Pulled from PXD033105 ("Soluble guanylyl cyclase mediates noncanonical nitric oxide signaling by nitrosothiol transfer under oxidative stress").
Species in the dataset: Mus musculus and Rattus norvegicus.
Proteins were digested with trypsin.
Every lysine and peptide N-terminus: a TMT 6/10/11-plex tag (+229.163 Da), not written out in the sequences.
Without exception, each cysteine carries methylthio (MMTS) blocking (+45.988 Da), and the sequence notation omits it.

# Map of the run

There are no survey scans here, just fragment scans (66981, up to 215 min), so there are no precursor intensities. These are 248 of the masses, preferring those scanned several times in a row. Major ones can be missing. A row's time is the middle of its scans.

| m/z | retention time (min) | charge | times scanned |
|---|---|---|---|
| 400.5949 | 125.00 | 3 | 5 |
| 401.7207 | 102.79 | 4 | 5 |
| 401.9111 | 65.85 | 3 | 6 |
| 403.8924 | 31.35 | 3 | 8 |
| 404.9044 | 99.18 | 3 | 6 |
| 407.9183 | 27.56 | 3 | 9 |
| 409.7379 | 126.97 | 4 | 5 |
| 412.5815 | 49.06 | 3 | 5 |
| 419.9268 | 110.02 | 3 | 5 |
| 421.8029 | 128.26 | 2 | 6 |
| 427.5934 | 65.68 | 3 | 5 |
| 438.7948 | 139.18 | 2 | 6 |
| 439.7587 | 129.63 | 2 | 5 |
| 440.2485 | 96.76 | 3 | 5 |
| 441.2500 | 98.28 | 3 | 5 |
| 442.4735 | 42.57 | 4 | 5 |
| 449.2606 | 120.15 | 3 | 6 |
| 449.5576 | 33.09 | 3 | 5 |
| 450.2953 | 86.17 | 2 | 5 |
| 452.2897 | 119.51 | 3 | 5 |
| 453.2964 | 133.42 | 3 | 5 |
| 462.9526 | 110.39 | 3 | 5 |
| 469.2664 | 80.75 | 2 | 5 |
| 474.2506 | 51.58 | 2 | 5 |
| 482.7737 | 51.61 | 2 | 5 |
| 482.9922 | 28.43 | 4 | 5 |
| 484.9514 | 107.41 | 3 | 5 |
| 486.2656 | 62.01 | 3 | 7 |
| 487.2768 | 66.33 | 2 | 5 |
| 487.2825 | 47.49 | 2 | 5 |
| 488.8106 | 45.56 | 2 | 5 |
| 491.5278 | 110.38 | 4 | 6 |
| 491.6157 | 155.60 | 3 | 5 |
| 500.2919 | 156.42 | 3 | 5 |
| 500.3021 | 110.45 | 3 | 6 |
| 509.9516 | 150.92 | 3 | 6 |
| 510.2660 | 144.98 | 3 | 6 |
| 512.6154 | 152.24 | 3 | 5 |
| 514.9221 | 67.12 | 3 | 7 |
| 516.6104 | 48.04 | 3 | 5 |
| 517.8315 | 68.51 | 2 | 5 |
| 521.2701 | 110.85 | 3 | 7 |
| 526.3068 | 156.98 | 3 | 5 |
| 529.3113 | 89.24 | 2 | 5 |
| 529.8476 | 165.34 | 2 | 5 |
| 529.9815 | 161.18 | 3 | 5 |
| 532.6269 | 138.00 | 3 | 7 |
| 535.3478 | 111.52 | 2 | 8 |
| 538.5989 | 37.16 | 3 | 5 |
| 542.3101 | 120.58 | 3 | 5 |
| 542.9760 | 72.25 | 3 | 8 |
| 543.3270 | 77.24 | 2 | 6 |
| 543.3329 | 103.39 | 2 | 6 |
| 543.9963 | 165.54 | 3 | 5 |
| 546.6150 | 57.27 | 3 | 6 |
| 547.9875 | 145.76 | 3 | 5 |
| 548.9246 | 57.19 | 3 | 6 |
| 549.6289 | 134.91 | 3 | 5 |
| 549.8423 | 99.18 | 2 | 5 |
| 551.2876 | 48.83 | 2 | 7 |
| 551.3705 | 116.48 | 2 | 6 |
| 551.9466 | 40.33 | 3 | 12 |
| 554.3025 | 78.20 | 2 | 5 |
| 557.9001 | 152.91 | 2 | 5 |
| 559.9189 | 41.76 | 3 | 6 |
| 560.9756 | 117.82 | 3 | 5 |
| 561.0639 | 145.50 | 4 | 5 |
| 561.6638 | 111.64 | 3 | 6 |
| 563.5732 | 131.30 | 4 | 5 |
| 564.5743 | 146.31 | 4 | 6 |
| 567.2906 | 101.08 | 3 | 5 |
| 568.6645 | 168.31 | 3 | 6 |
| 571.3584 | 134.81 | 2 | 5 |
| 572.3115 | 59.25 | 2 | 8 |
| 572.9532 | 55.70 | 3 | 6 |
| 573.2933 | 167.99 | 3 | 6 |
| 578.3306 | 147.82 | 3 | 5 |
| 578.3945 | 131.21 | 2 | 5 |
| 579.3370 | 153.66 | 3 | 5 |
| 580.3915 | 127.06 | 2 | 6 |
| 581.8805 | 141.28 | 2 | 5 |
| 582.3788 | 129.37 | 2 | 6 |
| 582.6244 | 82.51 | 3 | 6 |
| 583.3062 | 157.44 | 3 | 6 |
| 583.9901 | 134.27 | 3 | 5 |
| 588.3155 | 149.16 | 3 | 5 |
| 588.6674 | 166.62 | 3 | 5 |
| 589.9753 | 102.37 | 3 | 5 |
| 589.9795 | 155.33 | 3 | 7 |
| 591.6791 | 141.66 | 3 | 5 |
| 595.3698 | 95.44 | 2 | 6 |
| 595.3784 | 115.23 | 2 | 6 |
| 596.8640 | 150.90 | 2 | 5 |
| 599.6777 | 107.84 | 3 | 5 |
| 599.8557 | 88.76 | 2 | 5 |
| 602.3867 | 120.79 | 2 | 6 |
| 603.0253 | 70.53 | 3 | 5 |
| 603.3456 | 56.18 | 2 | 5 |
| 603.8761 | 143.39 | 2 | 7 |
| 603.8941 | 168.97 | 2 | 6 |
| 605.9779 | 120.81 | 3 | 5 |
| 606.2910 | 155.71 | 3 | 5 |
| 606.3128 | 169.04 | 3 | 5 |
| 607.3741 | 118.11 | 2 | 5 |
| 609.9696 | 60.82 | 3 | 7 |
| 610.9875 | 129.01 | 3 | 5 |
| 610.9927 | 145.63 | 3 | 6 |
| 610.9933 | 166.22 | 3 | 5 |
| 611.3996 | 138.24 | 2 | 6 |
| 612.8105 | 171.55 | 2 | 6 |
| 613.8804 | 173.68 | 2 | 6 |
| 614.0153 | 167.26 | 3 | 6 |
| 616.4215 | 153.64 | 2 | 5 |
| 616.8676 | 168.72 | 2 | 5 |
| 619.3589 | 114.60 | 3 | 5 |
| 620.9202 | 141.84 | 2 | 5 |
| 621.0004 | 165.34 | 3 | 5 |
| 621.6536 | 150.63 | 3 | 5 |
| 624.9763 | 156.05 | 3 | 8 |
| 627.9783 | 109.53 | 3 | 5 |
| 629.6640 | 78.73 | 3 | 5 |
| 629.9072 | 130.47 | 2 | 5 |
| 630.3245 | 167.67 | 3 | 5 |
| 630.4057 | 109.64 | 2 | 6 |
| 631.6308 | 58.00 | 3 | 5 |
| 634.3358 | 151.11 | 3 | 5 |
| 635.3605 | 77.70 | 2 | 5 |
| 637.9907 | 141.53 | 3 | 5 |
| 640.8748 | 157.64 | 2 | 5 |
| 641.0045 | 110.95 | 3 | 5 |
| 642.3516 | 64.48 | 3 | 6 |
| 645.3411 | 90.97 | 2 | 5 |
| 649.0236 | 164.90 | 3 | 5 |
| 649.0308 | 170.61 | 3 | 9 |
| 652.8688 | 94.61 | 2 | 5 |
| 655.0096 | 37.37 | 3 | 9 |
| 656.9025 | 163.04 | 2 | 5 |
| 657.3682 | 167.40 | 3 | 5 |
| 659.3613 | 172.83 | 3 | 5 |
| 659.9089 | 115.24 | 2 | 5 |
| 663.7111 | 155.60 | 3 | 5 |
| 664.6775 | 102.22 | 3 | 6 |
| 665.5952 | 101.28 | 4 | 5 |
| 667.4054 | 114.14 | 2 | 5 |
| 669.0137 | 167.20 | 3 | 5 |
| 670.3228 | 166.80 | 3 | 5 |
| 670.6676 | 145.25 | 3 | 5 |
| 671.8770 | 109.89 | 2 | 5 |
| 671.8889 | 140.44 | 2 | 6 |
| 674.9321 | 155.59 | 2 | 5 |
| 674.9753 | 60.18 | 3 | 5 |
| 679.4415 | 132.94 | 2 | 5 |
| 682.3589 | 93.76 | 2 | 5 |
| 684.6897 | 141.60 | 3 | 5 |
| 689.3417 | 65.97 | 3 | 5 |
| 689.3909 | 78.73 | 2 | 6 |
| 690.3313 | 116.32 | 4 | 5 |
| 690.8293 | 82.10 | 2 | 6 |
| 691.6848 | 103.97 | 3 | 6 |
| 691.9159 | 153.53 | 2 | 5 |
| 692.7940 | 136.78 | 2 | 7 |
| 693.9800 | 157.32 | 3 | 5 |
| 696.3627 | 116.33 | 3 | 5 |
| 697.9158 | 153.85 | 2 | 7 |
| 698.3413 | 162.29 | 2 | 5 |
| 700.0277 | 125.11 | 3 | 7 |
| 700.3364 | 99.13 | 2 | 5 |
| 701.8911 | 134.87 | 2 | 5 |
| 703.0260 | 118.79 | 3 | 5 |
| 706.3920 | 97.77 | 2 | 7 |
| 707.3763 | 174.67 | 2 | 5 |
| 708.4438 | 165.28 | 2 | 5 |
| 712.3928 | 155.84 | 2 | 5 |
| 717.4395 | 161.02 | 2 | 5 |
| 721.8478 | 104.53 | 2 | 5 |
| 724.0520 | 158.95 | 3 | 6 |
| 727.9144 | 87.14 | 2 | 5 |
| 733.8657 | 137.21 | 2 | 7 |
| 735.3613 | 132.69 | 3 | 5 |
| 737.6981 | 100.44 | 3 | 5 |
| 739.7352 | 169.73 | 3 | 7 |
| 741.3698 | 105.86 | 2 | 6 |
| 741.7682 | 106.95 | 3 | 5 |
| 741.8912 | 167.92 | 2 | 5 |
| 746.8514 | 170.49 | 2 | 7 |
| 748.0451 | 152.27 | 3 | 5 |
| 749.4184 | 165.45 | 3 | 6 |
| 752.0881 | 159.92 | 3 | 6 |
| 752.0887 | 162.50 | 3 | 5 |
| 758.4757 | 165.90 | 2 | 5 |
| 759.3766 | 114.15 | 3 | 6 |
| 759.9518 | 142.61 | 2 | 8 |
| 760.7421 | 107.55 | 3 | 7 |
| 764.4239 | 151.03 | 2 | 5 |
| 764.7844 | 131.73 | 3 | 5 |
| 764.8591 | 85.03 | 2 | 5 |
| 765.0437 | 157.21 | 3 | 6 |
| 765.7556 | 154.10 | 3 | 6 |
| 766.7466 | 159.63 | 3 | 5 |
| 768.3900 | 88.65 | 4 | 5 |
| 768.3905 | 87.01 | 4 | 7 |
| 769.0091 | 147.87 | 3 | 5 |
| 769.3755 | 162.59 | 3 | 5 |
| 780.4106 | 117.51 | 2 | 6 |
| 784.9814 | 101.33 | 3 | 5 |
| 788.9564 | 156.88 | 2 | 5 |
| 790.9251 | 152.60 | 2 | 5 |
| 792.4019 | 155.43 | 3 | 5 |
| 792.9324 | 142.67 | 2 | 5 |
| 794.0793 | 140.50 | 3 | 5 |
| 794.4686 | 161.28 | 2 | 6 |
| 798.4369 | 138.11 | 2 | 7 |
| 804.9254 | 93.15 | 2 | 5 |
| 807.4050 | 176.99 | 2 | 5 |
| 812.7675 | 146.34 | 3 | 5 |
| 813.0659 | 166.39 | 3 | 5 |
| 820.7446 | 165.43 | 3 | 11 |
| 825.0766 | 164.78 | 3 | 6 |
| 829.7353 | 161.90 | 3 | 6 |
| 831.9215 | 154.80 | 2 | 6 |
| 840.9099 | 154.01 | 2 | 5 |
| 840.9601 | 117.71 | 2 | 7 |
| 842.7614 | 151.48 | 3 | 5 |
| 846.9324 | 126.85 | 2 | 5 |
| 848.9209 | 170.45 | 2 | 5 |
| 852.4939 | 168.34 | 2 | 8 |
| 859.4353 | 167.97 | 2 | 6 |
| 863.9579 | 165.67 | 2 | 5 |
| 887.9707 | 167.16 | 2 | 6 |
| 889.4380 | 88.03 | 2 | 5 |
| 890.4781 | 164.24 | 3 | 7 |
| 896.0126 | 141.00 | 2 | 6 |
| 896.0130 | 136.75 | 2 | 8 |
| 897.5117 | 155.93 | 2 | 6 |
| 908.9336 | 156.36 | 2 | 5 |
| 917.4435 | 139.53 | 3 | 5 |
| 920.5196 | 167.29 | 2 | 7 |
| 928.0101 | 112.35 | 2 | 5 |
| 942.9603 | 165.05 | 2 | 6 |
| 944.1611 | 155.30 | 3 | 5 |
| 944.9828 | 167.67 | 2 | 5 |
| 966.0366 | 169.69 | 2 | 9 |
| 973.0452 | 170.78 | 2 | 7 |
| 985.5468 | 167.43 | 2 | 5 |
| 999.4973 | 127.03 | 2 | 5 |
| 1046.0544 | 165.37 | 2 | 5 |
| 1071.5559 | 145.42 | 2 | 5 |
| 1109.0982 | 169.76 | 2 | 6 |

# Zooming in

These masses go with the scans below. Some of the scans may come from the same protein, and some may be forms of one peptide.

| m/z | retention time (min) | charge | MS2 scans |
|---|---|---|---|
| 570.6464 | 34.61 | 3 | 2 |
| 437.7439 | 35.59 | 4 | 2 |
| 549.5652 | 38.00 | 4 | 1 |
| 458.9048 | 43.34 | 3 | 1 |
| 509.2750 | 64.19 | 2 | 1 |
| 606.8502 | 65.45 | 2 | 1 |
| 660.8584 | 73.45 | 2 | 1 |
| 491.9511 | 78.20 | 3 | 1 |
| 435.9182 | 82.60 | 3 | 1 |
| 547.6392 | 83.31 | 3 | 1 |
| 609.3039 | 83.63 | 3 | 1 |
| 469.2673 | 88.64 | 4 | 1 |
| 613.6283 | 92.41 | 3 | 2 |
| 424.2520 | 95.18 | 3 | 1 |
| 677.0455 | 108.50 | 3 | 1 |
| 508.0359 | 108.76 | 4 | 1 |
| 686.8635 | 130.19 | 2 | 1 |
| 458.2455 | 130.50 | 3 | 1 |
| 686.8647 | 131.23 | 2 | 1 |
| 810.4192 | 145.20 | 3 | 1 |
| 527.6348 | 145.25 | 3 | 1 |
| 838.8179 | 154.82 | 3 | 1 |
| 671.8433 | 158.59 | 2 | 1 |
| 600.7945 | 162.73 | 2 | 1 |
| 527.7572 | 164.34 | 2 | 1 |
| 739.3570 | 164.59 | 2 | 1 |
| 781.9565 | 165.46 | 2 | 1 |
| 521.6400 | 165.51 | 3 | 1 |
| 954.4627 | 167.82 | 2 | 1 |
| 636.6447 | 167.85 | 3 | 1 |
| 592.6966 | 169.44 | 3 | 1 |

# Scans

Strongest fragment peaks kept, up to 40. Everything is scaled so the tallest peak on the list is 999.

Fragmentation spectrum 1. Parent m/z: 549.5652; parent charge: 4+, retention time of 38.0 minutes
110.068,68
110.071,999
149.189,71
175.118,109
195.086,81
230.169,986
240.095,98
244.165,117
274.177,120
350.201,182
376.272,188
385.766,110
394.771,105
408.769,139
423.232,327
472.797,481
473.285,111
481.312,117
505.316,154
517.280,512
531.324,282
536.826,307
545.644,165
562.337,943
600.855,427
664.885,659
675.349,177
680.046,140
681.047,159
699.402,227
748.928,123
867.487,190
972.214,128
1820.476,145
Proposed sequence: QKTQQQQPAHGEK
Est. probability: 99%
Annotation: {"110.071": "imm(H)", "195.086": "int(HG)", "230.169": "cleaved tag", "350.201": "y4^2", "376.272": "y1", "408.769": "b3^2", "472.797": "b4^2", "505.316": "y2", "536.826": "b5^2", "562.337": "y3", "600.855": "b6^2", "664.885": "b7^2", "748.928": "b9^2", "867.487": "y6"}

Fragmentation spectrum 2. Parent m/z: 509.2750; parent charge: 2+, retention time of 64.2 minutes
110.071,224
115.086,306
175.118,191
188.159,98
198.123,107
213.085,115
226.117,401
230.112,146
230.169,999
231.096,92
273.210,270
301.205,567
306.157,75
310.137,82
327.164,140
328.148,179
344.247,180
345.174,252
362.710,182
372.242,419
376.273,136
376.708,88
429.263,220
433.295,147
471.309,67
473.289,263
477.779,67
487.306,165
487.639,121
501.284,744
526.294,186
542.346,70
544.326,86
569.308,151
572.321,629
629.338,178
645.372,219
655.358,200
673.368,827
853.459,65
Proposed sequence: AAEATPQT
Est. probability: 65%
Annotation: {"198.123": "int(PQ-CO)", "226.117": "int(PQ)", "230.112": "y2-H2O", "230.169": "cleaved tag", "231.096": "y2-NH3", "273.210": "a1", "301.205": "b1", "327.164": "y3-H2O", "328.148": "y3-NH3", "344.247": "a2", "345.174": "y3", "372.242": "b2", "473.289": "a3", "501.284": "b3", "544.326": "a4", "572.321": "b4", "645.372": "a5", "655.358": "b5-H2O", "673.368": "b5"}

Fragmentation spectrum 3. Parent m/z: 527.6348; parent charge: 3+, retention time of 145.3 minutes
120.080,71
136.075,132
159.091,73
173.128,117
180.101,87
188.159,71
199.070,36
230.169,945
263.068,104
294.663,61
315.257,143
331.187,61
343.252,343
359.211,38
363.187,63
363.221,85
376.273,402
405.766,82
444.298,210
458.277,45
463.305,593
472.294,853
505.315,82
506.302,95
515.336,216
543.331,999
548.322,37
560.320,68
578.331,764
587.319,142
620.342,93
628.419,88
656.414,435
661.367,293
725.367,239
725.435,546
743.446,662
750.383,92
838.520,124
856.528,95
Proposed sequence: LEAISIM(+15.99)DSK
Est. probability: 99%
Annotation: {"230.169": "cleaved tag", "263.068": "int(M(+15.99)D)", "315.257": "a1", "331.187": "y4-CH4SO^2", "343.252": "b1", "363.187": "y4^2", "376.273": "y1", "444.298": "a2", "463.305": "y2", "472.294": "b2", "506.302": "precursor-CH4SO^3", "515.336": "a3", "543.331": "b3", "560.320": "y3-H2O", "578.331": "y3", "628.419": "a4", "656.414": "b4", "661.367": "y4-CH4SO", "725.367": "y4", "725.435": "b5-H2O", "743.446": "b5", "838.520": "b6-H2O", "856.528": "b6"}

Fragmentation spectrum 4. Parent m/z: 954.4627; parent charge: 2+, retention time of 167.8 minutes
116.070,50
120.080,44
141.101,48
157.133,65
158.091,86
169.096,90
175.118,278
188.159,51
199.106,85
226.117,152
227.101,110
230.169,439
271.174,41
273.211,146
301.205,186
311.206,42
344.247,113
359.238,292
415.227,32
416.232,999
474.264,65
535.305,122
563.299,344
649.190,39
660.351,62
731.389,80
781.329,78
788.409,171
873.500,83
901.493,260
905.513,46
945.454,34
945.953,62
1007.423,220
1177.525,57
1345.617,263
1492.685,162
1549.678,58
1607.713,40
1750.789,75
Proposed sequence: ADFPAGIPECGTDALR
Est. probability: 99%
Annotation: {"120.080": "imm(F)", "141.101": "int(PA-CO)", "158.091": "y1-NH3", "169.096": "int(PA)", "175.118": "y1", "199.106": "int(PE-CO)", "226.117": "int(PAG)", "227.101": "int(PE)", "230.169": "cleaved tag", "271.174": "y2-NH3", "273.211": "a1", "301.205": "b1", "359.238": "y3", "416.232": "b2", "474.264": "y4", "535.305": "a3", "563.299": "b3", "649.190": "int(PECGTD)", "660.351": "b4", "731.389": "b5", "781.329": "y7", "788.409": "b6", "873.500": "a7", "901.493": "b7", "945.454": "precursor-H2O^2", "945.953": "precursor-NH3^2", "1007.423": "y9", "1177.525": "y11", "1345.617": "y13", "1492.685": "y14", "1549.678": "b13", "1607.713": "y15"}

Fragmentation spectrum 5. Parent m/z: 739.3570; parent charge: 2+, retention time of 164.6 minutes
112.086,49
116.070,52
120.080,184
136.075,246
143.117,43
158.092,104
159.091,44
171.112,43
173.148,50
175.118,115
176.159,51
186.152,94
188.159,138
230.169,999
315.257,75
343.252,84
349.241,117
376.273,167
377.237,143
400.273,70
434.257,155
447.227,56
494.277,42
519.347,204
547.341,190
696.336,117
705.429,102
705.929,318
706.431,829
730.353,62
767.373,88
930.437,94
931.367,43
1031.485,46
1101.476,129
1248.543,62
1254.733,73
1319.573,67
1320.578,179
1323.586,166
Proposed sequence: FGLCAYTSQGR
Est. probability: 99%
Annotation: {"112.086": "imm(R-NH3)", "120.080": "imm(F)", "136.075": "imm(Y)", "158.092": "y1-NH3", "175.118": "y1", "230.169": "cleaved tag", "349.241": "a1", "377.237": "b1", "434.257": "b2", "447.227": "y4", "519.347": "a3", "547.341": "b3", "696.336": "b4", "730.353": "precursor-H2O^2", "767.373": "b5", "930.437": "b6", "931.367": "y8", "1031.485": "b7", "1101.476": "y10"}

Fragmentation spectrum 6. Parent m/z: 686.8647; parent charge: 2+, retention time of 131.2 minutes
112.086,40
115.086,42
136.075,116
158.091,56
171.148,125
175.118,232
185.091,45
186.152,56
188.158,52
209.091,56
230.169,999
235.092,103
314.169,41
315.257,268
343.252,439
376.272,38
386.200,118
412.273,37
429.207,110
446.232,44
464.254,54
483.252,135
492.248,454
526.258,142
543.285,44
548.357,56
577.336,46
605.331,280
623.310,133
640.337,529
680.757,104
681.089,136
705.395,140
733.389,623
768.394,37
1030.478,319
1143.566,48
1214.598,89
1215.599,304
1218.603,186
Proposed sequence: ICLQPPPSSR
Est. probability: 99%
Annotation: {"112.086": "imm(R-NH3)", "158.091": "y1-NH3", "175.118": "y1", "185.091": "int(PS)", "230.169": "cleaved tag", "315.257": "a1", "343.252": "b1", "429.207": "y4-NH3", "446.232": "y4", "464.254": "a2", "492.248": "b2", "526.258": "y5-NH3", "543.285": "y5", "577.336": "a3", "605.331": "b3", "623.310": "y6-NH3", "640.337": "y6", "705.395": "a4", "733.389": "b4", "768.394": "y7", "1030.478": "y9"}

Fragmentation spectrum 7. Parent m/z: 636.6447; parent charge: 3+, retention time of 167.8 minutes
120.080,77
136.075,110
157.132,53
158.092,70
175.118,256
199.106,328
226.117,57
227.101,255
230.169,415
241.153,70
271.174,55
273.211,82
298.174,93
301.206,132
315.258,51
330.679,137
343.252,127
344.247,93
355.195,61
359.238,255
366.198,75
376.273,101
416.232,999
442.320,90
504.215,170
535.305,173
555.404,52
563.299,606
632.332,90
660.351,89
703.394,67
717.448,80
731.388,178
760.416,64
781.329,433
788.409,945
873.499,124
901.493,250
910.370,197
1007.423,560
The same neutral mass as scan 4, at another charge and at about the same time. Shared peaks include scan 4's b4, b5, b6, b7, y1, y3, y7 and y9.
Proposed sequence: ADFPAGIPECGTDALR
Est. probability: 99%
Annotation: {"120.080": "imm(F)", "158.092": "y1-NH3", "175.118": "y1", "199.106": "int(PE-CO)", "226.117": "int(PAG)", "227.101": "int(PE)", "230.169": "cleaved tag", "271.174": "y2-NH3", "273.211": "a1", "301.206": "b1", "359.238": "y3", "416.232": "b2", "504.215": "y9^2", "535.305": "a3", "563.299": "b3", "632.332": "y6", "660.351": "b4", "703.394": "a5", "731.388": "b5", "760.416": "a6", "781.329": "y7", "788.409": "b6", "873.499": "a7", "901.493": "b7", "910.370": "y8", "1007.423": "y9"}

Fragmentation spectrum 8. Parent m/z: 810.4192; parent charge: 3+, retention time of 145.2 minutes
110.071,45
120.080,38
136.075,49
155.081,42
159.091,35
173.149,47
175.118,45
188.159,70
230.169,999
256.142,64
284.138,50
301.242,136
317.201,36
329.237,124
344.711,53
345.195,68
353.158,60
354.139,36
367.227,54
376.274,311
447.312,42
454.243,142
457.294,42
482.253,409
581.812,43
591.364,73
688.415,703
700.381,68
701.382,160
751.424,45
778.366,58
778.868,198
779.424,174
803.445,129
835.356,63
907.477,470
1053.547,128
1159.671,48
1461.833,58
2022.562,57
Proposed sequence: HDPSLQPWSVSYDPGSAK
Est. probability: 99%
Annotation: {"110.071": "imm(H)", "136.075": "imm(Y)", "155.081": "int(PG)", "159.091": "imm(W)", "230.169": "cleaved tag", "256.142": "int(PW-CO)", "284.138": "int(PW)", "344.711": "y5^2", "367.227": "b1", "376.274": "y1", "447.312": "y2", "454.243": "b6^2", "482.253": "b2", "591.364": "y4", "688.415": "y5", "751.424": "a5", "779.424": "b5", "803.445": "y6", "907.477": "b6", "1053.547": "y8"}

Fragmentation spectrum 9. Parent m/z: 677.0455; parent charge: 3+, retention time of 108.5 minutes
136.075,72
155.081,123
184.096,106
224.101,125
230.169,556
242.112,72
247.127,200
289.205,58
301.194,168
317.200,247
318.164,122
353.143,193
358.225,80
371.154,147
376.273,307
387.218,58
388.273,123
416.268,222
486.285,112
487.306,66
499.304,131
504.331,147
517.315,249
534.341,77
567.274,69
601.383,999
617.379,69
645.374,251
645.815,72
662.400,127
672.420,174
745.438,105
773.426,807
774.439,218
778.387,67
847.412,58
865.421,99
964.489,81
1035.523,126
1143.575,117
Proposed sequence: SVTQQPGSEITAPQK
Est. probability: 99%
Annotation: {"155.081": "int(PG)", "224.101": "int(PGS-H2O)", "230.169": "cleaved tag", "242.112": "int(PGS)", "289.205": "a1", "301.194": "y3^2", "317.200": "b1", "371.154": "int(PGSE)", "376.273": "y1", "388.273": "a2", "416.268": "b2", "487.306": "y2-NH3", "499.304": "b3-H2O", "504.331": "y2", "517.315": "b3", "601.383": "y3", "617.379": "a4", "645.374": "b4", "672.420": "y4", "745.438": "a5", "773.426": "b5", "1143.575": "b9"}

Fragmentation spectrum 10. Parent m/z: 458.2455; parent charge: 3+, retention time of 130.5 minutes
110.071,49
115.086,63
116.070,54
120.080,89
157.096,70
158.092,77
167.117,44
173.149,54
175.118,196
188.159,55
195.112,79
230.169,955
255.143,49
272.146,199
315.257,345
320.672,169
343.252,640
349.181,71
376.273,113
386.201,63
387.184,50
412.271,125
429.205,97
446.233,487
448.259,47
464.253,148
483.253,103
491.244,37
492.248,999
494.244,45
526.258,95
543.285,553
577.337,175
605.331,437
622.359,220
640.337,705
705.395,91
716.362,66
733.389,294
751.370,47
The same neutral mass as scan 6, in a different charge state. Shared peaks include that scan's b1, b2, b3, b4, y1, y4, y5 and y6.
Proposed sequence: ICLQPPPSSR
Est. probability: 99%
Annotation: {"158.092": "y1-NH3", "167.117": "int(PP-CO)", "175.118": "y1", "195.112": "int(PP)", "230.169": "cleaved tag", "272.146": "y5^2", "315.257": "a1", "320.672": "y6^2", "343.252": "b1", "349.181": "y3", "429.205": "y4-NH3", "446.233": "y4", "464.253": "a2", "492.248": "b2", "526.258": "y5-NH3", "543.285": "y5", "577.337": "a3", "605.331": "b3", "640.337": "y6", "705.395": "a4", "716.362": "b4-NH3", "733.389": "b4", "751.370": "y7-NH3"}

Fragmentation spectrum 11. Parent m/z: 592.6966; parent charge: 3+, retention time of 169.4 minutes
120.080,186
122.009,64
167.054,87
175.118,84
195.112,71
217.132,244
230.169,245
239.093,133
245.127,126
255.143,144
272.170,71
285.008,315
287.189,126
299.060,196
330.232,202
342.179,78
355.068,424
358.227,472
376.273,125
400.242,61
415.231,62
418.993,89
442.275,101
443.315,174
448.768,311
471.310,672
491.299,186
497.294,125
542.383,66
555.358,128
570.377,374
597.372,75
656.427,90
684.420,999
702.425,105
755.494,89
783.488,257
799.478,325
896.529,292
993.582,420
Proposed sequence: GALVNVPPPFLGLPR
Est. probability: 90%
Annotation: {"120.080": "imm(F)", "175.118": "y1", "195.112": "int(PP)", "217.132": "int(PF-CO)", "230.169": "cleaved tag", "245.127": "int(PF)", "255.143": "y2-NH3", "272.170": "y2", "287.189": "b1", "330.232": "a2", "342.179": "int(PPF)", "358.227": "b2", "400.242": "y7^2", "415.231": "int(PFLG)", "442.275": "y4", "443.315": "a3", "448.768": "y8^2", "471.310": "b3", "497.294": "y9^2", "542.383": "a4", "555.358": "y5", "570.377": "b4", "656.427": "a5", "684.420": "b5", "702.425": "y6", "755.494": "a6", "783.488": "b6", "799.478": "y7", "896.529": "y8", "993.582": "y9"}

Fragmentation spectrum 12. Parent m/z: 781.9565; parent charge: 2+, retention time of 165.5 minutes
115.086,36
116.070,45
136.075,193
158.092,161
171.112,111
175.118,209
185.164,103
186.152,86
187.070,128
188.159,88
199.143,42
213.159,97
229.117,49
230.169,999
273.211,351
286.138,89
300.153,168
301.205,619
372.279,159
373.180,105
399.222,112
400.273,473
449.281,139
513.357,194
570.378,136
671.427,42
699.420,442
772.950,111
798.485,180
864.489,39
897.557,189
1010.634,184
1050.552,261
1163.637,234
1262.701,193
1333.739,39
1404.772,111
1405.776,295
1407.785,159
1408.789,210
Proposed sequence: AVLGEVVLYSGAR
Est. probability: 99%
Annotation: {"136.075": "imm(Y)", "158.092": "y1-NH3", "171.112": "int(LG)", "175.118": "y1", "185.164": "int(VL-CO)", "187.070": "int(GE)", "199.143": "int(VV)", "213.159": "int(VL)", "229.117": "int(EV)", "230.169": "cleaved tag", "273.211": "a1", "286.138": "int(GEV)", "300.153": "int(LGE)", "301.205": "b1", "372.279": "a2", "373.180": "y4-NH3", "399.222": "int(VLGE)", "400.273": "b2", "513.357": "b3", "570.378": "b4", "671.427": "a5", "699.420": "b5", "772.950": "precursor-H2O^2", "798.485": "b6", "864.489": "y8", "897.557": "b7", "1010.634": "b8", "1050.552": "y10", "1163.637": "y11", "1262.701": "y12"}

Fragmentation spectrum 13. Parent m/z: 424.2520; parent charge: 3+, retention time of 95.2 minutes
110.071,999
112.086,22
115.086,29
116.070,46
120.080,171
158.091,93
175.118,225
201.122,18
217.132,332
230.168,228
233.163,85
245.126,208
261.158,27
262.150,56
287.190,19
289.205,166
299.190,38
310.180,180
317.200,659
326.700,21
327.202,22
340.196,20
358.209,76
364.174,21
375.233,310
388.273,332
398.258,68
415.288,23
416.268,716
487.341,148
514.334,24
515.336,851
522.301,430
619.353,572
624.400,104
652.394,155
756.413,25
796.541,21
Proposed sequence: SVVHPFLSR
Est. probability: 99%
Annotation: {"110.071": "imm(H)", "112.086": "imm(R-NH3)", "120.080": "imm(F)", "158.091": "y1-NH3", "175.118": "y1", "201.122": "int(LS)", "230.168": "cleaved tag", "233.163": "int(FL-CO)", "245.126": "y2-NH3", "261.158": "int(FL)", "262.150": "y2", "289.205": "a1", "310.180": "y5^2", "317.200": "b1", "326.700": "b4^2", "358.209": "y3-NH3", "375.233": "y3", "388.273": "a2", "398.258": "b2-H2O", "416.268": "b2", "487.341": "a3", "515.336": "b3", "522.301": "y4", "619.353": "y5", "624.400": "a4", "652.394": "b4", "756.413": "y6"}

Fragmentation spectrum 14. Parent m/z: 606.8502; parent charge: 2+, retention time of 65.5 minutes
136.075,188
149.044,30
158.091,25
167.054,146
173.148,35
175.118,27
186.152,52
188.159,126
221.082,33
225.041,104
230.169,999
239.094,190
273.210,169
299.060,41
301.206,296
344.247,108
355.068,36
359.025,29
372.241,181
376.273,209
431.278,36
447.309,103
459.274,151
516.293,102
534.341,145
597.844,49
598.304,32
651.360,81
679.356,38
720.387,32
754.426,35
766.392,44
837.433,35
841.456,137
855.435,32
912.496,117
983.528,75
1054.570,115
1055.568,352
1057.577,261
Proposed sequence: AASGYSAK
Est. probability: 99%
Annotation: {"136.075": "imm(Y)", "230.169": "cleaved tag", "273.210": "a1", "301.206": "b1", "344.247": "a2", "372.241": "b2", "376.273": "y1", "431.278": "a3", "447.309": "y2", "459.274": "b3", "516.293": "b4", "534.341": "y3", "597.844": "precursor-H2O^2", "651.360": "a5", "679.356": "b5", "754.426": "y5", "766.392": "b6", "837.433": "b7", "841.456": "y6", "912.496": "y7"}

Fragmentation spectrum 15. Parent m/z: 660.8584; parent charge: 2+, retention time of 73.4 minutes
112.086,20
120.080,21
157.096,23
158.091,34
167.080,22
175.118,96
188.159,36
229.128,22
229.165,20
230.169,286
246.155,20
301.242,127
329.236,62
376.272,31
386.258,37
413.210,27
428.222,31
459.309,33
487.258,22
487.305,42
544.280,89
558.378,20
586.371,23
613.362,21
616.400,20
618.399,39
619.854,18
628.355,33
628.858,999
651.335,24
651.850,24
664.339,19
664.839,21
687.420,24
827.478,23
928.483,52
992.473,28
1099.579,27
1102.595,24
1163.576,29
Proposed sequence: VGTVTM(+15.99)GPSAR
Est. probability: 99%
Annotation: {"112.086": "imm(R-NH3)", "158.091": "y1-NH3", "175.118": "y1", "229.128": "y2-NH3", "230.169": "cleaved tag", "246.155": "y2", "301.242": "a1", "329.236": "b1", "386.258": "b2", "413.210": "y4-NH3", "459.309": "a3", "487.258": "y5", "487.305": "b3", "558.378": "a4", "586.371": "b4", "628.858": "precursor-CH4SO^2", "651.850": "precursor-H2O^2", "687.420": "b5", "827.478": "b7-CH4SO", "928.483": "y10-CH4SO", "992.473": "y10"}

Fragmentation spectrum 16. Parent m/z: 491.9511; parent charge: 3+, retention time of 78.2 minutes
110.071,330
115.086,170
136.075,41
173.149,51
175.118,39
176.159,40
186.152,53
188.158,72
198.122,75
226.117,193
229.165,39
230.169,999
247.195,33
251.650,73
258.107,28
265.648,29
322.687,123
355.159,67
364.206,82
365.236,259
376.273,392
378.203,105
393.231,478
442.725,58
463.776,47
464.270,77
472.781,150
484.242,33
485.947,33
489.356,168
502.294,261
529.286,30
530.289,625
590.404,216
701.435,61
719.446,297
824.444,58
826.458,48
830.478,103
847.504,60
Proposed sequence: YHPQETLK
Est. probability: 99%
Annotation: {"110.071": "imm(H)", "136.075": "imm(Y)", "198.122": "int(PQ-CO)", "226.117": "int(PQ)", "230.169": "cleaved tag", "258.107": "int(QE)", "265.648": "b2^2", "355.159": "int(PQE)", "365.236": "a1", "376.273": "y1", "378.203": "b4^2", "393.231": "b1", "442.725": "b5^2", "463.776": "y6-H2O^2", "464.270": "y6-NH3^2", "472.781": "y6^2", "484.242": "b6-H2O^2", "485.947": "precursor-H2O^3", "489.356": "y2", "502.294": "a2", "530.289": "b2", "590.404": "y3", "701.435": "y4-H2O", "719.446": "y4", "830.478": "y5-NH3", "847.504": "y5"}

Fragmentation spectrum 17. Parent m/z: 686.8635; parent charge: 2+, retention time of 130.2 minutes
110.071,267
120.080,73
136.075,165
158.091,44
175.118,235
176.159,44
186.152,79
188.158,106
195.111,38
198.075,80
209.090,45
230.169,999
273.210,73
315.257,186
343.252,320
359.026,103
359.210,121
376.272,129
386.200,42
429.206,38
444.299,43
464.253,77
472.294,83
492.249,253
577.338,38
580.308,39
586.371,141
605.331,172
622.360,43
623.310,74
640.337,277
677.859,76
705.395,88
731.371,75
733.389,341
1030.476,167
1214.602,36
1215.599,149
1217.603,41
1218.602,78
Same neutral mass as scan 10, in a different charge state and at about the same time. Recurring here: scan 10's b1, b2, b3, b4, y1 and y6.
Proposed sequence: ICLQPPPSSR
Est. probability: 99%
Annotation: {"158.091": "y1-NH3", "175.118": "y1", "195.111": "int(PP)", "230.169": "cleaved tag", "315.257": "a1", "343.252": "b1", "429.206": "y4-NH3", "464.253": "a2", "492.249": "b2", "577.338": "a3", "605.331": "b3", "623.310": "y6-NH3", "640.337": "y6", "677.859": "precursor-H2O^2", "705.395": "a4", "733.389": "b4", "1030.476": "y9"}

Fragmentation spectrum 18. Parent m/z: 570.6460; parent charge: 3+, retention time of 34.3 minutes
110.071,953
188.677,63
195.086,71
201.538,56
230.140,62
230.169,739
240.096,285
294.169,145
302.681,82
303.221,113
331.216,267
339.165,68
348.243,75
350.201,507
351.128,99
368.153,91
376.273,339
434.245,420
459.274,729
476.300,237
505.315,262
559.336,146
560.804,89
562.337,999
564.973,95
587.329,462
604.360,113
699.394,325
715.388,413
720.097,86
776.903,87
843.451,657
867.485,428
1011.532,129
Against scan 1, this peptide measures about 485.32 Da lighter. The peaks in common include that scan's y1, y2, y3, y4^2 and y6.
Proposed sequence: TQQQQPAHGEK
Est. probability: 99%
Annotation: {"110.071": "imm(H)", "195.086": "int(HG)", "230.169": "cleaved tag", "303.221": "a1", "331.216": "b1", "350.201": "y4^2", "376.273": "y1", "434.245": "y6^2", "459.274": "b2", "505.315": "y2", "559.336": "a3", "562.337": "y3", "564.973": "precursor-NH3^3", "587.329": "b3", "699.394": "y4", "715.388": "b4", "843.451": "b5", "867.485": "y6", "1011.532": "b7"}

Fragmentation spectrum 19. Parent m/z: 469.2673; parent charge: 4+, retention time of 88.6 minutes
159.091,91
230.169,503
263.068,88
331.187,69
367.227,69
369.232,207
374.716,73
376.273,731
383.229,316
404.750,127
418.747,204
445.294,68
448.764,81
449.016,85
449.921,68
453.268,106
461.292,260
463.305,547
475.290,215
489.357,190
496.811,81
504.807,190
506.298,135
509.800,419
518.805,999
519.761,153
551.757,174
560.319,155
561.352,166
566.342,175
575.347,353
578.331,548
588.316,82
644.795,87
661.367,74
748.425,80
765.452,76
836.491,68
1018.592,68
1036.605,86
Against scan 3, the neutral mass is about 293.16 Da heavier. Shared peaks include that scan's y1, y2 and y3. Shifted by that mass: scan 3's b2 to 765.452 (b4 here), b3 to 836.491 (b5 here), b5 to 1036.605 (b7 here).
Proposed sequence: HRLEAISIM(+15.99)DSK
Est. probability: 99%
Annotation: {"230.169": "cleaved tag", "263.068": "int(M(+15.99)D)", "367.227": "b1", "374.716": "b4-NH3^2", "376.273": "y1", "383.229": "b4^2", "418.747": "b5^2", "445.294": "y2-H2O", "453.268": "precursor-CH4SO^4", "463.305": "y2", "475.290": "b6^2", "506.298": "b2-NH3", "509.800": "b7-H2O^2", "518.805": "b7^2", "560.319": "y3-H2O", "566.342": "b8-H2O^2", "575.347": "b8^2", "578.331": "y3", "661.367": "y4-CH4SO", "748.425": "b4-NH3", "765.452": "b4", "836.491": "b5", "1018.592": "b7-H2O", "1036.605": "b7"}

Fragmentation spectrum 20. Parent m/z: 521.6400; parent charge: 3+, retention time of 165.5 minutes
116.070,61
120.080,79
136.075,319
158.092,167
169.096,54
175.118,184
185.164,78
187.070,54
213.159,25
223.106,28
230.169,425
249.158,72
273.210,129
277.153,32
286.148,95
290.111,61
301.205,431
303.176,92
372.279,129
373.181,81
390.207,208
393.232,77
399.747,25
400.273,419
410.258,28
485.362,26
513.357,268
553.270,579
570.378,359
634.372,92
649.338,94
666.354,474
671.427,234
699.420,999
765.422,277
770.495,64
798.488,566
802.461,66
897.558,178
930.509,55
Same neutral mass as scan 12, in a different charge state and at about the same time. Recurring here: that scan's b1, b2, b3, b4, b5, b6, b7 and y1.
Proposed sequence: AVLGEVVLYSGAR
Est. probability: 99%
Annotation: {"136.075": "imm(Y)", "158.092": "y1-NH3", "175.118": "y1", "185.164": "int(VL-CO)", "187.070": "int(GE)", "213.159": "int(VL)", "230.169": "cleaved tag", "249.158": "int(LY-CO)", "273.210": "a1", "277.153": "int(LY)", "286.148": "y3-NH3", "301.205": "b1", "303.176": "y3", "372.279": "a2", "373.181": "y4-NH3", "390.207": "y4", "400.273": "b2", "485.362": "a3", "513.357": "b3", "553.270": "y5", "570.378": "b4", "666.354": "y6", "671.427": "a5", "699.420": "b5", "765.422": "y7", "770.495": "a6", "798.488": "b6", "897.558": "b7"}

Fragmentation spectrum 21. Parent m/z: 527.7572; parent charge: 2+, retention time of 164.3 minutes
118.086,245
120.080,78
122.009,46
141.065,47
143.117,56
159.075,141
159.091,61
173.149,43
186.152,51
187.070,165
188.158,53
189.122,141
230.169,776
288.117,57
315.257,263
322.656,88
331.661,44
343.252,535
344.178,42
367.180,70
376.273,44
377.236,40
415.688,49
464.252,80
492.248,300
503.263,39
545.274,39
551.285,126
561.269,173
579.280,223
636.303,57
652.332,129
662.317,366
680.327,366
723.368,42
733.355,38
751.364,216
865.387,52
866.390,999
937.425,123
Proposed sequence: LCSTADAV
Est. probability: 99%
Annotation: {"118.086": "y1", "159.075": "int(AD-CO)", "187.070": "int(AD)", "189.122": "y2", "230.169": "cleaved tag", "288.117": "int(TAD)", "315.257": "a1", "343.252": "b1", "464.252": "a2", "492.248": "b2", "551.285": "a3", "561.269": "b3-H2O", "579.280": "b3", "652.332": "a4", "662.317": "b4-H2O", "680.327": "b4", "723.368": "a5", "733.355": "b5-H2O", "751.364": "b5", "866.390": "b6", "937.425": "b7"}

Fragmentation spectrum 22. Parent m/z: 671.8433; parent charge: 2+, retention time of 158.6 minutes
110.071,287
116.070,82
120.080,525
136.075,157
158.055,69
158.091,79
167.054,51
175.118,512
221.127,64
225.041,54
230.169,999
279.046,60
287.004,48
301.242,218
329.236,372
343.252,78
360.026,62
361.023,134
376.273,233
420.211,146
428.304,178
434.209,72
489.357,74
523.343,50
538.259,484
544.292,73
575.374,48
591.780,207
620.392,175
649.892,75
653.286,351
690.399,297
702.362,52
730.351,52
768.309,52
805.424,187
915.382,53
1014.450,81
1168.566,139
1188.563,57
Proposed sequence: VVFDDTFDR
Est. probability: 99%
Annotation: {"120.080": "imm(F)", "158.091": "y1-NH3", "175.118": "y1", "230.169": "cleaved tag", "301.242": "a1", "329.236": "b1", "428.304": "b2", "538.259": "y4", "575.374": "b3", "653.286": "y5", "690.399": "b4", "768.309": "y6", "805.424": "b5", "915.382": "y7", "1014.450": "y8", "1168.566": "b8"}

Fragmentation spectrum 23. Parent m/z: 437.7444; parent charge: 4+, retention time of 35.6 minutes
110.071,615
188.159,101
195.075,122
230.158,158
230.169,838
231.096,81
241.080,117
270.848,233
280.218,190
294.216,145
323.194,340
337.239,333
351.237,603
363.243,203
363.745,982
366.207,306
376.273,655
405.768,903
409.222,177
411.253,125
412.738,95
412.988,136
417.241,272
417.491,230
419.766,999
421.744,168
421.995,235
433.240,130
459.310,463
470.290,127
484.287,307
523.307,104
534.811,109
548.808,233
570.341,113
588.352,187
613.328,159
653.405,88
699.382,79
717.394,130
Proposed sequence: KNHEEEM(+15.99)K
Est. probability: 99%
Annotation: {"110.071": "imm(H)", "230.169": "cleaved tag", "294.216": "b1^2", "323.194": "b4^3", "351.237": "b2^2", "366.207": "b5^3", "376.273": "y1", "409.222": "b6^3", "411.253": "b3-NH3^2", "419.766": "b3^2", "421.744": "precursor-CH4SO^4", "421.995": "precursor-CH4SO^4 isotope", "433.240": "precursor-H2O^4", "459.310": "y2-CH4SO", "484.287": "b4^2", "523.307": "y2", "548.808": "b5^2", "588.352": "y3-CH4SO", "613.328": "b6^2", "717.394": "y4-CH4SO"}

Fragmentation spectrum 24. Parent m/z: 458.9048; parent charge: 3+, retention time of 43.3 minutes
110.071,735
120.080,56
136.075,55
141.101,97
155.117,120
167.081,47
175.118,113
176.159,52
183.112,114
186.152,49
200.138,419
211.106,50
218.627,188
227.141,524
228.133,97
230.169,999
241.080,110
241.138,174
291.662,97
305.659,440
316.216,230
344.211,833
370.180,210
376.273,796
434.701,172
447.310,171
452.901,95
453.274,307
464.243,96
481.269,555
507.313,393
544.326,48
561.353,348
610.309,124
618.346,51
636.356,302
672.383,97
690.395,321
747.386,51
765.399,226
Proposed sequence: NHEEEMK
Est. probability: 99%
Annotation: {"110.071": "imm(H)", "230.169": "cleaved tag", "241.138": "b2^2", "305.659": "b3^2", "316.216": "a1", "344.211": "b1", "370.180": "b4^2", "376.273": "y1", "434.701": "b5^2", "452.901": "precursor-H2O^3", "453.274": "a2", "464.243": "b2-NH3", "481.269": "b2", "507.313": "y2", "610.309": "b3", "618.346": "y3-H2O", "636.356": "y3", "747.386": "y4-H2O", "765.399": "y4"}

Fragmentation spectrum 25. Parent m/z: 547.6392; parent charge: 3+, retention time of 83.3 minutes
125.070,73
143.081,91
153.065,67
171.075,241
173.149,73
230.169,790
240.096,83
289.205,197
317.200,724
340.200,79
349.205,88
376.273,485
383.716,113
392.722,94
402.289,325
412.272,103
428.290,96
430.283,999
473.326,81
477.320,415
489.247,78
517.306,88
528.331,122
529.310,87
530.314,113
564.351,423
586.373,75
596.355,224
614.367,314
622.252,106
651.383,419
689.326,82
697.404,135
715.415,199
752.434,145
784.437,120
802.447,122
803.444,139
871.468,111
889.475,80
Proposed sequence: SLPSTSSTSSTK
Est. probability: 99%
Annotation: {"230.169": "cleaved tag", "289.205": "a1", "317.200": "b1", "376.273": "y1", "402.289": "a2", "412.272": "b2-H2O", "430.283": "b2", "477.320": "y2", "564.351": "y3", "586.373": "a4", "596.355": "b4-H2O", "614.367": "b4", "651.383": "y4", "697.404": "b5-H2O", "715.415": "b5", "752.434": "y5", "784.437": "b6-H2O", "802.447": "b6", "871.468": "b7-H2O", "889.475": "b7"}

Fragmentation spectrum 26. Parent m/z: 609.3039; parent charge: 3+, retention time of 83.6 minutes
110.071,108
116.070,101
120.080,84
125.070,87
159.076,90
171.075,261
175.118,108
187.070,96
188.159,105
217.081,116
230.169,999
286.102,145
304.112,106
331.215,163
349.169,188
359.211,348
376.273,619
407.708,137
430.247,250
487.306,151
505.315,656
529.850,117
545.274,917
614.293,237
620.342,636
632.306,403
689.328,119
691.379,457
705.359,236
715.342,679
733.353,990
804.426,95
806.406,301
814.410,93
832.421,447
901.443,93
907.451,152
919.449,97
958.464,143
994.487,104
Proposed sequence: EADSTVSTDADEK
Est. probability: 99%
Annotation: {"159.076": "int(AD-CO)", "187.070": "int(AD)", "217.081": "int(TD)", "230.169": "cleaved tag", "286.102": "int(DST-H2O)", "304.112": "int(DST)", "331.215": "a1", "359.211": "b1", "376.273": "y1", "430.247": "b2", "487.306": "y2-H2O", "505.315": "y2", "545.274": "b3", "614.293": "b4-H2O", "620.342": "y3", "632.306": "b4", "691.379": "y4", "705.359": "a5", "715.342": "b5-H2O", "733.353": "b5", "804.426": "a6", "806.406": "y5", "814.410": "b6-H2O", "832.421": "b6", "901.443": "b7-H2O", "907.451": "y6", "919.449": "b7", "994.487": "y7"}

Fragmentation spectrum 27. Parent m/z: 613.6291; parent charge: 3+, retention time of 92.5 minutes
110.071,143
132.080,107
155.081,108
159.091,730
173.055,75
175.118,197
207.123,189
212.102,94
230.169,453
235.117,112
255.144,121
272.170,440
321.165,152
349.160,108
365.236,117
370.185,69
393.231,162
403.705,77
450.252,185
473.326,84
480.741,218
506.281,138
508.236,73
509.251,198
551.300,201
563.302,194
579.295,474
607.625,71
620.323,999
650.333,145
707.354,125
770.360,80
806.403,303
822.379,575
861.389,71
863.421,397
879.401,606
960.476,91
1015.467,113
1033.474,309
Proposed sequence: YGEAGDGPGWGGPHPR
Est. probability: 99%
Annotation: {"110.071": "imm(H)", "155.081": "int(GP)", "159.091": "imm(W)", "173.055": "int(GD)", "175.118": "y1", "207.123": "int(PH-CO)", "212.102": "int(GPG)", "230.169": "cleaved tag", "235.117": "int(PH)", "255.144": "y2-NH3", "272.170": "y2", "349.160": "int(GGPH)", "365.236": "a1", "393.231": "b1", "403.705": "y7^2", "450.252": "b2", "480.741": "y9^2", "506.281": "y4", "509.251": "y10^2", "551.300": "a3", "563.302": "y5", "579.295": "b3", "607.625": "precursor-H2O^3", "620.323": "y6", "650.333": "b4", "707.354": "b5", "806.403": "y7", "822.379": "b6", "861.389": "b7-H2O", "863.421": "y8", "879.401": "b7", "960.476": "y9", "1015.467": "b9-H2O", "1033.474": "b9"}

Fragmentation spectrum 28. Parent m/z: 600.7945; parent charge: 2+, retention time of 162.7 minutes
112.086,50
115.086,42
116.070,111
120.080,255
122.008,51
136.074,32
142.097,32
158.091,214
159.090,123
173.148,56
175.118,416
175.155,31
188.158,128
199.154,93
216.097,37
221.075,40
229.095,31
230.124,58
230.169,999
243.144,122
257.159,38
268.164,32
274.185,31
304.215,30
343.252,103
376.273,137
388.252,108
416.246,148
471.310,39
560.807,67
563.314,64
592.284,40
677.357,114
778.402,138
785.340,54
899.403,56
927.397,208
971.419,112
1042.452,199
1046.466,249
Proposed sequence: WFNTCVR
Est. probability: 99%
Annotation: {"112.086": "imm(R-NH3)", "120.080": "imm(F)", "158.091": "y1-NH3", "159.090": "imm(W)", "175.118": "y1", "230.169": "cleaved tag", "257.159": "y2-NH3", "274.185": "y2", "388.252": "a1", "416.246": "b1", "563.314": "b2", "592.284": "precursor-NH3^2", "677.357": "b3", "778.402": "b4", "785.340": "y6", "899.403": "a5", "927.397": "b5"}

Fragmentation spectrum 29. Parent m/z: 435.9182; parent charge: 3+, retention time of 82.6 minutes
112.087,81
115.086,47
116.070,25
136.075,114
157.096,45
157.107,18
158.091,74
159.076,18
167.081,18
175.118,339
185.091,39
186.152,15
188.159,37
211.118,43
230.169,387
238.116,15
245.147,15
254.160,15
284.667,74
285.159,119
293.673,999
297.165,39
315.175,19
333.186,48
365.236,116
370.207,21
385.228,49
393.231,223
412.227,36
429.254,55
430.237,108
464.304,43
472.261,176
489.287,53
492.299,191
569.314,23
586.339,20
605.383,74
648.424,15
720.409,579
Proposed sequence: YVLDPSARR
Est. probability: 99%
Annotation: {"112.087": "imm(R-NH3)", "136.075": "imm(Y)", "157.096": "int(PS-CO)", "157.107": "y1-H2O", "158.091": "y1-NH3", "159.076": "int(SA)", "167.081": "int(PS-H2O)", "175.118": "y1", "185.091": "int(PS)", "230.169": "cleaved tag", "245.147": "y4^2", "284.667": "y5-H2O^2", "285.159": "y5-NH3^2", "293.673": "y5^2", "297.165": "int(SAR-H2O)", "315.175": "int(SAR)", "365.236": "a1", "385.228": "y3-NH3", "393.231": "b1", "412.227": "int(PSAR)", "464.304": "a2", "472.261": "y4-NH3", "489.287": "y4", "492.299": "b2", "569.314": "y5-NH3", "586.339": "y5", "605.383": "b3", "720.409": "b4"}

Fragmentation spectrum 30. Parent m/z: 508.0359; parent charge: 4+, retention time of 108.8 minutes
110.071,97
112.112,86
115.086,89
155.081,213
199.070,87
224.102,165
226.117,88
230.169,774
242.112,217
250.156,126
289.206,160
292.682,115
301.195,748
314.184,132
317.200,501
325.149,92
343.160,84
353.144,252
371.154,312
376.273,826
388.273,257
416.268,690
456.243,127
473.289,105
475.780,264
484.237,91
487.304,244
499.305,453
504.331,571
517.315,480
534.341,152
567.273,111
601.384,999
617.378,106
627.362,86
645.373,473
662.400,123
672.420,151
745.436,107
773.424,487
The same neutral mass as scan 9, in a different charge state and at about the same time. Recurring here: scan 9's b3, b4, b5, y1, y2, y3, y3^2 and y4.
Proposed sequence: SVTQQPGSEITAPQK
Est. probability: 99%
Annotation: {"155.081": "int(PG)", "224.102": "int(PGS-H2O)", "226.117": "int(QP)", "230.169": "cleaved tag", "242.112": "int(PGS)", "289.206": "a1", "292.682": "y3-NH3^2", "301.195": "y3^2", "317.200": "b1", "371.154": "int(PGSE)", "376.273": "y1", "388.273": "a2", "416.268": "b2", "484.237": "int(PGSEI)", "487.304": "y2-NH3", "499.305": "b3-H2O", "504.331": "y2", "517.315": "b3", "601.384": "y3", "617.378": "a4", "627.362": "b4-H2O", "645.373": "b4", "672.420": "y4", "745.436": "a5", "773.424": "b5"}

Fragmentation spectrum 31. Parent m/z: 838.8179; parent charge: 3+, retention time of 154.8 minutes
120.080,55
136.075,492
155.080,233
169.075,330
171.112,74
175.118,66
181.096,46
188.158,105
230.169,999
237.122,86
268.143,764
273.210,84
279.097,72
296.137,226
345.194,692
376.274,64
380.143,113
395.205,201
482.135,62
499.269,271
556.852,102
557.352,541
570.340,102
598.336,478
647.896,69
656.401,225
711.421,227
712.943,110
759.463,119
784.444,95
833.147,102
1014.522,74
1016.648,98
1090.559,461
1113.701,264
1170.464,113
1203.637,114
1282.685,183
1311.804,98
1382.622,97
Proposed sequence: DPGVITYDLPTPPGEKK
Est. probability: 99%
Annotation: {"136.075": "imm(Y)", "155.080": "int(PG)", "230.169": "cleaved tag", "279.097": "int(YD)", "345.194": "b1", "376.274": "y1", "380.143": "int(TYD)", "499.269": "b3", "557.352": "y6^2", "570.340": "a4", "598.336": "b4", "647.896": "y8-NH3^2", "656.401": "y8^2", "711.421": "b5", "712.943": "y9^2", "833.147": "precursor-NH3^3", "1016.648": "y5", "1090.559": "b8", "1113.701": "y6", "1203.637": "b9", "1282.685": "b10-H2O", "1311.804": "y8"}

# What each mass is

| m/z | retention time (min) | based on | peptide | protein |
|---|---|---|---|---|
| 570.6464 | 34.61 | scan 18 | TQQQQPAHGEK | Vars1 |
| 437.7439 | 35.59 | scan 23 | KNHEEEM(+15.99)K | KRT10 of Homo sapiens (or a close relative), a contaminant |
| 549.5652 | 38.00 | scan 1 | QKTQQQQPAHGEK | Vars1 |
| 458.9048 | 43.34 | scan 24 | NHEEEMK | KRT10 of Homo sapiens (or a close relative), a contaminant |
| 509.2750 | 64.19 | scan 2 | AAEATPQT (uncertain) | Dnttip1, if the peptide is right |
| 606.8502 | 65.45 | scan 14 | AASGYSAK | Vars1 |
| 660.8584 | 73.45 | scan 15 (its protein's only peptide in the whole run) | VGTVTM(+15.99)GPSAR | Med20 (rests on one peptide) |
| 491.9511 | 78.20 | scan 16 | YHPQETLK | Nfia |
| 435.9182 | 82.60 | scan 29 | YVLDPSARR | Vars1 |
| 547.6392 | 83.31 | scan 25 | SLPSTSSTSSTK | Nfia |
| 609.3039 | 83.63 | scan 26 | EADSTVSTDADEK | Srek1 |
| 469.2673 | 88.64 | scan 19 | HRLEAISIM(+15.99)DSK | Vars1 |
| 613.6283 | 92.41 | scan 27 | YGEAGDGPGWGGPHPR | Vars1 |
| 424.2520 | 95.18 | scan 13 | SVVHPFLSR | Vars1 |
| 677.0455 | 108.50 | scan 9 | SVTQQPGSEITAPQK | Vars1 |
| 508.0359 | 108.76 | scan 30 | SVTQQPGSEITAPQK | Vars1 |
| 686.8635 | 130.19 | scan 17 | ICLQPPPSSR | Vars1 |
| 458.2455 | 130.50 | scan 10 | ICLQPPPSSR | Vars1 |
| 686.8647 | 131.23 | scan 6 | ICLQPPPSSR | Vars1 |
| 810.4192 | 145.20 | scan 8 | HDPSLQPWSVSYDPGSAK | Ca3 |
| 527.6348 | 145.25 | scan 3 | LEAISIM(+15.99)DSK | Vars1 |
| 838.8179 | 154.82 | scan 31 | DPGVITYDLPTPPGEKK | Vars1 |
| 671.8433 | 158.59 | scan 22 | VVFDDTFDR | Ca3 |
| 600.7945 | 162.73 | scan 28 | WFNTCVR | Vars1 |
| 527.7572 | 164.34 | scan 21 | LCSTADAV | Srek1 |
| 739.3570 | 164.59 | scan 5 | FGLCAYTSQGR | Vars1 |
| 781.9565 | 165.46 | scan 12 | AVLGEVVLYSGAR | Vars1 |
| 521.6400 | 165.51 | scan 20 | AVLGEVVLYSGAR | Vars1 |
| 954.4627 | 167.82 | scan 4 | ADFPAGIPECGTDALR | Vars1 |
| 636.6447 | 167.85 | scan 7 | ADFPAGIPECGTDALR | Vars1 |
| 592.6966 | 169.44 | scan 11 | GALVNVPPPFLGLPR | Vars1 |

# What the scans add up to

- Scans 1, 3, 4, 5, 6, 7, 9, 10, 11, 12, 13, 14, 17, 18, 19, 20, 27, 28, 29, 30 and 31: 16 peptides of Valine--tRNA ligase (Vars1, Q04462, Rattus norvegicus). These scans cover residues 24-49, 174-182, 190-196, 202-229, 251-263, 274-290, 563-571, 607-633, 908-934 and 1223-1230 of its 1264 residues.
- Scans 8 and 22: 2 peptides of Carbonic anhydrase 3 (Ca3, P14141, Rattus norvegicus). These scans cover residues 40-57 and 68-76 of its 260 residues.
- Scans 16 and 25: 2 peptides of Nuclear factor 1 A-type (Nfia, P09414, Rattus norvegicus). These scans cover residues 265-276 and 390-397 of its 509 residues.
- Scans 21 and 26: 2 peptides of Splicing regulatory glutamine/lysine-rich protein 1 (Srek1, Q9JKL7, Rattus norvegicus). These scans cover residues 451-463 and 487-494 of its 494 residues.
- Scans 23 and 24: 2 peptides of Keratin, type I cytoskeletal 10 (KRT10, P13645, Homo sapiens), a common contaminant. These scans cover residues 285-292 of its 584 residues. Each could also come from a close relative.